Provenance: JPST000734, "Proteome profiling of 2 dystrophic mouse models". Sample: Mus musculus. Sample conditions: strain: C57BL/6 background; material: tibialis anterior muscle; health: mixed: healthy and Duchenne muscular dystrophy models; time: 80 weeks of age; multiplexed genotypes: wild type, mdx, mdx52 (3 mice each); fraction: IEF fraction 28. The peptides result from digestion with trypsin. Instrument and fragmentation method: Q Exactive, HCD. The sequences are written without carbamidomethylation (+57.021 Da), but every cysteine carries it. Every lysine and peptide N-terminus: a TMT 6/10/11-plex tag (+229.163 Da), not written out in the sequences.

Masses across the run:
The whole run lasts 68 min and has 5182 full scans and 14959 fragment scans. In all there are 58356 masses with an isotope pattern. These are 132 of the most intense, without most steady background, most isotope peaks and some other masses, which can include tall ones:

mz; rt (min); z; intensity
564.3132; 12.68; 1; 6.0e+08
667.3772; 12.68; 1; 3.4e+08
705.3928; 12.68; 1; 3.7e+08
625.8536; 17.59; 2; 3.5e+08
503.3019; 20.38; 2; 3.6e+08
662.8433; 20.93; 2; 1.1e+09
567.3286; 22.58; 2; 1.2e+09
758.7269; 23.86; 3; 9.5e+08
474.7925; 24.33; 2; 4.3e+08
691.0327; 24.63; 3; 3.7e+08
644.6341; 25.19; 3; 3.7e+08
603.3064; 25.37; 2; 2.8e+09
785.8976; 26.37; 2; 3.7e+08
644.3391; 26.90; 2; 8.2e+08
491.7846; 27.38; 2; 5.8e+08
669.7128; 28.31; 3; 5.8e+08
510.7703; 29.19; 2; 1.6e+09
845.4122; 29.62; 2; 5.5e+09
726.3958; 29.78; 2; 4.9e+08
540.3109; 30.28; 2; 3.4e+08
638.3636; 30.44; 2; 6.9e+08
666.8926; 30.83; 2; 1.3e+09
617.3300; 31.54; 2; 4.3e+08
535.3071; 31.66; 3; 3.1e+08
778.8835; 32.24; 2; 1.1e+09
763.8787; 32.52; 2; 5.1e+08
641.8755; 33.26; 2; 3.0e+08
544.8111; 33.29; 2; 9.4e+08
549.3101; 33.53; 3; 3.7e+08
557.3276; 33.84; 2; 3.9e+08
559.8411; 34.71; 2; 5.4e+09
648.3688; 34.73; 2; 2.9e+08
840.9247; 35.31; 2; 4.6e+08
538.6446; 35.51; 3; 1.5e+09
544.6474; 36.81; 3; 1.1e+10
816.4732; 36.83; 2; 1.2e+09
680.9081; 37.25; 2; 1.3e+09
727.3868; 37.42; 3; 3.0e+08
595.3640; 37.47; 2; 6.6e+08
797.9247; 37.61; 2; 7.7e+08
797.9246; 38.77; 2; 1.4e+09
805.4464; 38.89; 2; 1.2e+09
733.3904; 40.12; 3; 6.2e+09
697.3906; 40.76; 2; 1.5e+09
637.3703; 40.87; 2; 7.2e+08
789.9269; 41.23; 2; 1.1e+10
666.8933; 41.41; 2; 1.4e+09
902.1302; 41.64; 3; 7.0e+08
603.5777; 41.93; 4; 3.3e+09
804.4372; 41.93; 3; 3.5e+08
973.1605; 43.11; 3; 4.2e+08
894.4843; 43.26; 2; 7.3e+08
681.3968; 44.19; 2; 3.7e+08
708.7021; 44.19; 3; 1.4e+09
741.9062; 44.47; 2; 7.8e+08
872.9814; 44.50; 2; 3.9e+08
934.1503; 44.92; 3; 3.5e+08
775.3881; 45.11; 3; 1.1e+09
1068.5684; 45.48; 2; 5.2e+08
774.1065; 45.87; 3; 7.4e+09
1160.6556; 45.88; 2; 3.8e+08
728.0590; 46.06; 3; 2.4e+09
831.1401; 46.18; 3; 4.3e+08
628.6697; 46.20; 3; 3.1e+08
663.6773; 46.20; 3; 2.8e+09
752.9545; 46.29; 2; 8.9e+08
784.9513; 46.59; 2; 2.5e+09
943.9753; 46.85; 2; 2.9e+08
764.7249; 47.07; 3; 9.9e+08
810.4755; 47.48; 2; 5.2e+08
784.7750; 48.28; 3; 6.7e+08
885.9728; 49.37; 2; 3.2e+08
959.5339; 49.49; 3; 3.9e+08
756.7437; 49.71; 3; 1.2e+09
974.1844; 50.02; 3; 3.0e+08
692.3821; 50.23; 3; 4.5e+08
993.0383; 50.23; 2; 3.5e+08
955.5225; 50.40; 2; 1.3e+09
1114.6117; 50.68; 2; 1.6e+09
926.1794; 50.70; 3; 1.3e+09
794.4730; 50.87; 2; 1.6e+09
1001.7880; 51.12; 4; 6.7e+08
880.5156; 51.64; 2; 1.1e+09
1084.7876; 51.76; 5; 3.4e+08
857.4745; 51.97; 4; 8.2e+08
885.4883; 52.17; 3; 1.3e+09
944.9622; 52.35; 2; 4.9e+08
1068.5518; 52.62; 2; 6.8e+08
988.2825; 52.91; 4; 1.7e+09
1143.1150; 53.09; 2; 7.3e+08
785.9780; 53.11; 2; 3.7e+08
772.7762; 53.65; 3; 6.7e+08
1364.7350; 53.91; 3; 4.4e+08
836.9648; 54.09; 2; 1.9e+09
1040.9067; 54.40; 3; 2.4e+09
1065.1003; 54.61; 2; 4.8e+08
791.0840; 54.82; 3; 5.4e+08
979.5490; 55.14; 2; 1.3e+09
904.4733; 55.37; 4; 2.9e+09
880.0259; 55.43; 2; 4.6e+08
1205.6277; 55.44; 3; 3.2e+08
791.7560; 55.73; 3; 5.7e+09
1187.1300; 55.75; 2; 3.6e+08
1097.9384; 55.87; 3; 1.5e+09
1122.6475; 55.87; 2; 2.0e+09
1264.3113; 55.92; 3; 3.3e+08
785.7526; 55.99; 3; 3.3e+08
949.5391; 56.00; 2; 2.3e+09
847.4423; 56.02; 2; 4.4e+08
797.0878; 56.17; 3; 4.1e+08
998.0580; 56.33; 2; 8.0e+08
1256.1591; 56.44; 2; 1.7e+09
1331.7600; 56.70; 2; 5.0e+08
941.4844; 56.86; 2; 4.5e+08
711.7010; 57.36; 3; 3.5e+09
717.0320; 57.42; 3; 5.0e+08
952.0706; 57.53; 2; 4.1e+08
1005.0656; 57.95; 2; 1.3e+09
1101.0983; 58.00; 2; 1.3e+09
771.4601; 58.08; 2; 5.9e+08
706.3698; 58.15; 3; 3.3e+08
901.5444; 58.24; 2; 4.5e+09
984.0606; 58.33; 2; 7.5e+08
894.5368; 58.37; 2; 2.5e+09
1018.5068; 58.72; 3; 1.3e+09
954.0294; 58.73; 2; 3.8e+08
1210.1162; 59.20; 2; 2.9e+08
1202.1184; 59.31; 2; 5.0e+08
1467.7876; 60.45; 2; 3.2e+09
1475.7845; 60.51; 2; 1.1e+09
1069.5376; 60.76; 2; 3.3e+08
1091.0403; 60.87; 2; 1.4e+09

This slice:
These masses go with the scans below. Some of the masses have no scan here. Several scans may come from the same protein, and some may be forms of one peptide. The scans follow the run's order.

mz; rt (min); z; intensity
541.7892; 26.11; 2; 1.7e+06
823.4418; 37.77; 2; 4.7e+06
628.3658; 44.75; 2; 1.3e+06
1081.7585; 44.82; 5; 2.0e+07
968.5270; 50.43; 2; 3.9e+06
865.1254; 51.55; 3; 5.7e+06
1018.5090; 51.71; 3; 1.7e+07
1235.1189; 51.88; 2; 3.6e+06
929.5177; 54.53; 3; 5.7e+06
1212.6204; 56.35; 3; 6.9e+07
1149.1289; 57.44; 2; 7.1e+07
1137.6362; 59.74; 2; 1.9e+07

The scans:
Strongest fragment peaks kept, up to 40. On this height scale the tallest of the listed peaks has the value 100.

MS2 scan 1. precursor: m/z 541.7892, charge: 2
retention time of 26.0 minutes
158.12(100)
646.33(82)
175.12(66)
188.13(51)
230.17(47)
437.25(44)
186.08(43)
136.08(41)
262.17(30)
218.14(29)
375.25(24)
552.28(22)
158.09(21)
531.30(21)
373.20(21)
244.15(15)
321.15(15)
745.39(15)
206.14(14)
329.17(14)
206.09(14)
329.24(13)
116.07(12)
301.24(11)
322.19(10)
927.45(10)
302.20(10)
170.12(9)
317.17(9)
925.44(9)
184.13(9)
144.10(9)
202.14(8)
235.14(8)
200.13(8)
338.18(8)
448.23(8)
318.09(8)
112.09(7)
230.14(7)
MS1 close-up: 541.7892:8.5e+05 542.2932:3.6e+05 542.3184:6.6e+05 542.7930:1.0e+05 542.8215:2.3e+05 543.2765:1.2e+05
Fragment matches:
646.33 b4
175.12 y1
230.17 whole tag
437.25 y3
136.08 imm Y
552.28 y4
158.09 y1-NH3
531.30 b3
321.15 y2-NH3
745.39 b5
329.24 b1
301.24 a1
338.18 y2
318.09 internal SDD
112.09 imm R-NH3
Hits: {"VSDDVYR": "near certain, 98%"}

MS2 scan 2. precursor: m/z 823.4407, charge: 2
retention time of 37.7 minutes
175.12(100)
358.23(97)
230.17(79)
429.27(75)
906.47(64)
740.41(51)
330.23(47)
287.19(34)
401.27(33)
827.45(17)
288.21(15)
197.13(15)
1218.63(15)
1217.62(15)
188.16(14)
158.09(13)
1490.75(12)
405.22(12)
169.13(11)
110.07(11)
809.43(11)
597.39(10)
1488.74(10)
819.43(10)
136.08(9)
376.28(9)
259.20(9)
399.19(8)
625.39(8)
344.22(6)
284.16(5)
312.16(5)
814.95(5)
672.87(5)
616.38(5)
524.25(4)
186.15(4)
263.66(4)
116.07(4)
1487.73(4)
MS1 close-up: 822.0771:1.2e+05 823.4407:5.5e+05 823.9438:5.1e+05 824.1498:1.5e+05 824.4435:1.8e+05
Fragment matches:
175.12 y1
358.23 b2
230.17 whole tag
429.27 b3
906.47 y8
740.41 b6
330.23 a2
287.19 b1
401.27 a3
827.45 b7
197.13 internal PV
1218.63 y11 isotope
1217.62 y11
158.09 y1-NH3
169.13 internal PV-CO
809.43 b7-H2O
597.39 a5
819.43 y7
136.08 imm Y
259.20 a1
399.19 internal PVDS
625.39 b5
284.16 internal SPV
312.16 internal PVD
524.25 y4
Hits: {"GAAPVDSPVVYADR": "near certain, 99%"}

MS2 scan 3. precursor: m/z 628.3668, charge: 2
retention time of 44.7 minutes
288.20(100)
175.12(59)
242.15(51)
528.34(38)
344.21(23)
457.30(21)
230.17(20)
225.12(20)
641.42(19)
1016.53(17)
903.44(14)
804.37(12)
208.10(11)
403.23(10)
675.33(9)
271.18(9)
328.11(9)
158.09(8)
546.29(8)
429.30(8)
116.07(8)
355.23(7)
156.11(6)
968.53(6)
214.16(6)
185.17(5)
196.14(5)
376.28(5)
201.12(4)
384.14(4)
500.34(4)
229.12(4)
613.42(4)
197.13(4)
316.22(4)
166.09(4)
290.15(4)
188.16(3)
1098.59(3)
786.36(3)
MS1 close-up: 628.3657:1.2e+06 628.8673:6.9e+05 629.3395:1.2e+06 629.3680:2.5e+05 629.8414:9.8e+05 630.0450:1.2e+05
Fragment matches:
288.20 y2
175.12 y1
528.34 b3
344.21 b1
457.30 b2
230.17 whole tag
641.42 b4
403.23 y3
271.18 y2-NH3
328.11 internal PDD
158.09 y1-NH3
429.30 a2
968.53 b7
201.12 internal DI-CO
500.34 a3
229.12 internal DI
613.42 a4
316.22 a1
Hits: {"NLALPDDIR": "near certain, 99%"}

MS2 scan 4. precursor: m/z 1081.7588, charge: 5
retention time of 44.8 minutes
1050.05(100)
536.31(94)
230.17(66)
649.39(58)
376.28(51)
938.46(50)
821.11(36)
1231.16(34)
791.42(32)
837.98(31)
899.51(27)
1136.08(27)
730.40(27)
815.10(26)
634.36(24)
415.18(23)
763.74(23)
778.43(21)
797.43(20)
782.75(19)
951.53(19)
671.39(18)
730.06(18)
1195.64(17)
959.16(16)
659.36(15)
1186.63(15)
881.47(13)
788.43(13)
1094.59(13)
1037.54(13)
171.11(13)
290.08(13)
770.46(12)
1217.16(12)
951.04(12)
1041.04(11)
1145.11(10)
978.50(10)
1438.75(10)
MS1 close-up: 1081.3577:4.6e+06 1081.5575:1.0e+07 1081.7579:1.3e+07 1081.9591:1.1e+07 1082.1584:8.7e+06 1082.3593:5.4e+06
Fragment matches:
1050.05 y13++
536.31 y2
230.17 whole tag
649.39 y3
376.28 y1
938.46 y5
821.11 b16+++
1231.16 b16++
837.98 b8++
899.51 internal PSKEVE
1136.08 y15++
730.40 b13+++ isotope
634.36 b10+++
415.18 internal PTTN(deam)
763.74 b14+++
778.43 y4
797.43 b15+++
671.39 internal PSKE
730.06 b13+++
1195.64 b15++
959.16 b20+++
659.36 b7++
1186.63 b15-H2O++
1094.59 b13++
1037.54 y6
171.11 internal LG
290.08 internal CE
770.46 internal PSKEV
951.04 b10++
1041.04 y13-H2O++
1145.11 b14++
Hits: {"EENKTQEKPEGTETTAPTTN(deam)GSLGDPSKEVEYVCELCK as its M+2 isotope": "very likely, 85%"}

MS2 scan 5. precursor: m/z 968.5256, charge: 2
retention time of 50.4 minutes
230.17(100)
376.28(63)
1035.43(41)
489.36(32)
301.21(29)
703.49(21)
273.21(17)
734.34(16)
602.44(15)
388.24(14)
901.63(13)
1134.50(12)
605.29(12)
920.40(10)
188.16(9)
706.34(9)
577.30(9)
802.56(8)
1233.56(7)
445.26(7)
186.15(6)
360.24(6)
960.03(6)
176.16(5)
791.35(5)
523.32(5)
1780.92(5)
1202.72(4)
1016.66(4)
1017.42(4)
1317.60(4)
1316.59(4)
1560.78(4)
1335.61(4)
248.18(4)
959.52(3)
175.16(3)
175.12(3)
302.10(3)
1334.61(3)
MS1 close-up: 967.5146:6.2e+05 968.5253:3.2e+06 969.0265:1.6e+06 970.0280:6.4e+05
Fragment matches:
230.17 whole tag
376.28 y1
1035.43 b8
489.36 y2
301.21 b1
703.49 y4
273.21 a1
734.34 b5
602.44 y3
388.24 b2
901.63 y6
1134.50 b9
605.29 b4
920.40 b7
706.34 a5
577.30 a4
802.56 y5
1233.56 b10
445.26 b3
360.24 a2
960.03 parent-H2O++ isotope
791.35 b6
1202.72 y9
1016.66 y7
1017.42 b8-H2O
1317.60 b11-H2O isotope
1316.59 b11-H2O
1560.78 b13
1335.61 b11 isotope
959.52 parent-H2O++
302.10 internal GED
1334.61 b11
Hits: {"ASGCEGEDVVTLLK": "near certain, 99%"}

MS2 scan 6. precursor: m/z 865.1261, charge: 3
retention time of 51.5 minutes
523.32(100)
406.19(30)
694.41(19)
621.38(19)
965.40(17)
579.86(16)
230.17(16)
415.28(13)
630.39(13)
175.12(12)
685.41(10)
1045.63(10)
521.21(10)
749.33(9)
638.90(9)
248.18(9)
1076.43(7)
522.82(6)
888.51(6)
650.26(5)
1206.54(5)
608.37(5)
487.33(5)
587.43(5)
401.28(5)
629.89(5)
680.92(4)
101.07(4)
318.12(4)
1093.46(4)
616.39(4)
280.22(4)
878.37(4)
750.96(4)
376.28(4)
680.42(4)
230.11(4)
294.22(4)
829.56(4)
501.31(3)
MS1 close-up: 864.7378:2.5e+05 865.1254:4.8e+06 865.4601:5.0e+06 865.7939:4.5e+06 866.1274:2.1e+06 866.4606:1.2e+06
Fragment matches:
523.32 b5++
406.19 y3
694.41 b8++
621.38 b7-H2O++
965.40 y8
579.86 b6++
230.17 whole tag
415.28 b3++
630.39 b7++
175.12 y1
685.41 b8-H2O++
1045.63 b5
521.21 y4
749.33 y6
1076.43 y9-NH3
650.26 y5
1206.54 y10
587.43 b1
101.07 imm Q
318.12 y2-NH3
1093.46 y9
878.37 y7
750.96 b9++
230.11 internal TQ
294.22 b1++
829.56 b3
Hits: {"KLETDLTQLQSEVEDACR": "near certain, 99%"}

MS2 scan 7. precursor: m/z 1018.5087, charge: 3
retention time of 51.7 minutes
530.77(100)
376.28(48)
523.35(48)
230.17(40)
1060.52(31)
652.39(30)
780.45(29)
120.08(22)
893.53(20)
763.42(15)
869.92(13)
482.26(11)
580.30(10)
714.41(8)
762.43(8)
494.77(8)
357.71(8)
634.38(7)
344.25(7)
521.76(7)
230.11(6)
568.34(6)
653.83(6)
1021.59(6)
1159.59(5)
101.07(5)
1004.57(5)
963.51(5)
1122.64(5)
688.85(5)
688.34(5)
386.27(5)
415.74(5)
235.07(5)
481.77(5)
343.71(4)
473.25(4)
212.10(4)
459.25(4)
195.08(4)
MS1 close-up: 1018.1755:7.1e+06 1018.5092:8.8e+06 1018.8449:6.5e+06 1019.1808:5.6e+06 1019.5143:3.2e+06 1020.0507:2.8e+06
Fragment matches:
530.77 b9++
376.28 y1
523.35 y2
230.17 whole tag
1060.52 b9
652.39 y3
780.45 y4
120.08 imm F
893.53 y5
763.42 y4-NH3
580.30 b10++
714.41 b5
762.43 y4-H2O
357.71 b5++
634.38 y3-H2O
521.76 b9-H2O++
230.11 internal QT
568.34 b4-NH3
653.83 b11++
1021.59 y6
1159.59 b10
101.07 imm Q
1004.57 y6-NH3
1122.64 y7
688.85 b12-H2O++ isotope
688.34 b12-H2O++
386.27 b1
235.07 internal SM(ox)
473.25 b8++
212.10 internal QT-H2O
Hits: {"RAGAEGSSN(deam)VFSM(ox)FDQTQIQEFK as its M+1 isotope": "very likely, 90%"}

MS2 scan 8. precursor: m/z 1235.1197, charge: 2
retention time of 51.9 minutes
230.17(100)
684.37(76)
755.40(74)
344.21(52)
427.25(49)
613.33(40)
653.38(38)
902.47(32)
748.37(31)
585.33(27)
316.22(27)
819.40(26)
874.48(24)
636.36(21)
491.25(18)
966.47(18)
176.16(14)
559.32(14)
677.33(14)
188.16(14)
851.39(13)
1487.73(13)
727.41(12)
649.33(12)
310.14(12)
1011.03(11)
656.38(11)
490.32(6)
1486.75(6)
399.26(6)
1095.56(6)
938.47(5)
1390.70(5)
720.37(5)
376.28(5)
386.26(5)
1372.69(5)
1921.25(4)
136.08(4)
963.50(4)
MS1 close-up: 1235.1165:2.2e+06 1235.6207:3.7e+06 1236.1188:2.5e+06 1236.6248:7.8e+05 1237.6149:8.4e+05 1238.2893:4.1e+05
Fragment matches:
230.17 whole tag
684.37 b4-CH4SO
755.40 b5-CH4SO
344.21 b1
427.25 b2-CH4SO
613.33 b3-CH4SO
653.38 y3
902.47 b6-CH4SO
748.37 b4
316.22 a1
819.40 b5
636.36 y3-NH3
491.25 b2
966.47 b6
677.33 b3
649.33 a3
310.14 internal PPD
490.32 y2
1486.75 y12-NH3
1095.56 y8
938.47 a6
720.37 a4
136.08 imm Y
963.50 y6-H2O
Hits: {"NM(ox)WAAFPPDVGGNVDYKN": "near certain, 99%"}

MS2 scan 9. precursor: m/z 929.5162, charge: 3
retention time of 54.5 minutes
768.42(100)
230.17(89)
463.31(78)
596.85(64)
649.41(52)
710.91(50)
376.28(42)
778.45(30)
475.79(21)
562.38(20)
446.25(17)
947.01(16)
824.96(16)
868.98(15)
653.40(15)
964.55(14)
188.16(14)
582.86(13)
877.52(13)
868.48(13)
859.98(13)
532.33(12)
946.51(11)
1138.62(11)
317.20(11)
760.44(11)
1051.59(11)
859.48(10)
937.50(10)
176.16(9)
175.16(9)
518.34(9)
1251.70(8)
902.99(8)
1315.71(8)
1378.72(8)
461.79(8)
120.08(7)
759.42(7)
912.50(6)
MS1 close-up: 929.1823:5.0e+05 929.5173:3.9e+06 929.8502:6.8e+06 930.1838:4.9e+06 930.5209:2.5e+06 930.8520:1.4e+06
Fragment matches:
768.42 b9++
230.17 whole tag
463.31 y2
596.85 b6++
649.41 y4
710.91 b8++
376.28 y1
778.45 y5
475.79 b4++
562.38 y3
446.25 b2
947.01 b13-H2O++ isotope
824.96 b10++
868.98 b11++ isotope
653.40 b7++
964.55 y7
877.52 y6
868.48 b11++
859.98 b11-H2O++ isotope
532.33 b5++
946.51 b13-H2O++
1138.62 y9
317.20 b1
760.44 y5-H2O
1051.59 y8
859.48 b11-H2O++
1251.70 y10
902.99 b12-H2O++
120.08 imm F
759.42 b9-H2O++
Hits: {"SEFKLEIDDLSSSVESVSK": "near certain, 99%"}

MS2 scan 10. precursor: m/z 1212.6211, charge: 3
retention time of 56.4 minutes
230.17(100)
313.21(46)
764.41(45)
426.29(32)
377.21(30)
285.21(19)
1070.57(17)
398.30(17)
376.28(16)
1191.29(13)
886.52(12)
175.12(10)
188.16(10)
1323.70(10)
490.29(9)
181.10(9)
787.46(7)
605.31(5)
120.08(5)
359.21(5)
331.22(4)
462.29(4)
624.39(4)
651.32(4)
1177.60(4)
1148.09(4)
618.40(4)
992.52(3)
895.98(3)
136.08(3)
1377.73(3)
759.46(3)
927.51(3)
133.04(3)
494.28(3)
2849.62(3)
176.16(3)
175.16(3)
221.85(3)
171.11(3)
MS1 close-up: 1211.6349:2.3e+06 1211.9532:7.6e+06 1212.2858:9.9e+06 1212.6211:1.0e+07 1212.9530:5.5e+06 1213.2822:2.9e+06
Fragment matches:
230.17 whole tag
764.41 y7
426.29 b2-CH4SO
377.21 b1
1070.57 y18++
886.52 b6-CH4SO
175.12 y1
1323.70 y12
490.29 b2
787.46 b5-CH4SO
120.08 imm F
462.29 a2
624.39 b4-CH4SO
651.32 y6
992.52 y9
136.08 imm Y
133.04 imm C(cam)
Hits: {"M(ox)LPTYVCATPDGTEKGDFLALDLGGTNFR as its M+2 isotope": "very likely, 90%"}

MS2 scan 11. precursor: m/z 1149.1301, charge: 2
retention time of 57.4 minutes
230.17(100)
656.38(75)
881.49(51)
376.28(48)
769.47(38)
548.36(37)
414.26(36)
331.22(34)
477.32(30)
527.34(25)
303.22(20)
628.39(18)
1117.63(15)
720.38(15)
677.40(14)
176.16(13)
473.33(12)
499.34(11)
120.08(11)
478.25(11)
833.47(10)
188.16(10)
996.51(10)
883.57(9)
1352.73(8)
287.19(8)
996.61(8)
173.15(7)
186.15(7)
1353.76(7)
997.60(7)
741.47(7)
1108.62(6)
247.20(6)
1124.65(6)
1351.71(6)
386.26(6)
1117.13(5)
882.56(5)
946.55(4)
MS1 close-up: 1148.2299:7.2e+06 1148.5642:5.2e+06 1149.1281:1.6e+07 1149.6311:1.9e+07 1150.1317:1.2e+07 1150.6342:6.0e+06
Fragment matches:
230.17 whole tag
656.38 b4-CH4SO
881.49 y6
376.28 y1
769.47 b5-CH4SO
548.36 y3
414.26 b2-CH4SO
331.22 b1
477.32 y2
527.34 b3-CH4SO
303.22 a1
720.38 b4
677.40 y4
120.08 imm F
478.25 b2
833.47 b5
1124.65 b8-CH4SO
1351.71 y10
1117.13 parent-CH4SO++
946.55 b6
Hits: {"TM(ox)LELLNQLDGFEATK": "near certain, 99%"}

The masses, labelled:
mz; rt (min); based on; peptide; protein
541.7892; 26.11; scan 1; VSDDVYR; Crat
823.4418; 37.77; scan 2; GAAPVDSPVVYADR; Lmcd1
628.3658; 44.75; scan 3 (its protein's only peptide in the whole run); NLALPDDIR; Myo10 (rests on one peptide)
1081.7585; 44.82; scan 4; EENKTQEKPEGTETTAPTTN(deam)GSLGDPSKEVEYVCELCK as its M+2 isotope; Lmcd1
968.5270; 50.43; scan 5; ASGCEGEDVVTLLK; Hk2
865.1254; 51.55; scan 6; KLETDLTQLQSEVEDACR; Myh3
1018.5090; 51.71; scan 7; RAGAEGSSN(deam)VFSM(ox)FDQTQIQEFK as its M+1 isotope; Myl11
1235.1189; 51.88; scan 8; NM(ox)WAAFPPDVGGNVDYKN; Myl11
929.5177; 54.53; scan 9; SEFKLEIDDLSSSVESVSK; Myh3
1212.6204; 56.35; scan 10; M(ox)LPTYVCATPDGTEKGDFLALDLGGTNFR as its M+2 isotope; Hk2
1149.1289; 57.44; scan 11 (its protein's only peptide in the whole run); TM(ox)LELLNQLDGFEATK; Psmc5 (rests on one peptide)
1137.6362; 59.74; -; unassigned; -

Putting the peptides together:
- Scans 2 and 4: 2 peptides of LIM and cysteine-rich domains protein 1 (Lmcd1, Q8VEE1). These scans cover residues 210-261 of its 365 residues.
- Scans 5 and 10: 2 peptides of Hexokinase-2 (Hk2, O08528). These scans cover residues 511-539 and 625-638 of its 917 residues.
- Scans 6 and 9: 2 peptides of Myosin-3 (Myh3, P13541). These scans cover residues 1223-1241 and 1730-1747 of its 1940 residues.
- Scans 7 and 8: 2 peptides of Myosin regulatory light chain 11 (Myl11, P97457). These scans cover residues 9-31 and 138-155 of its 169 residues.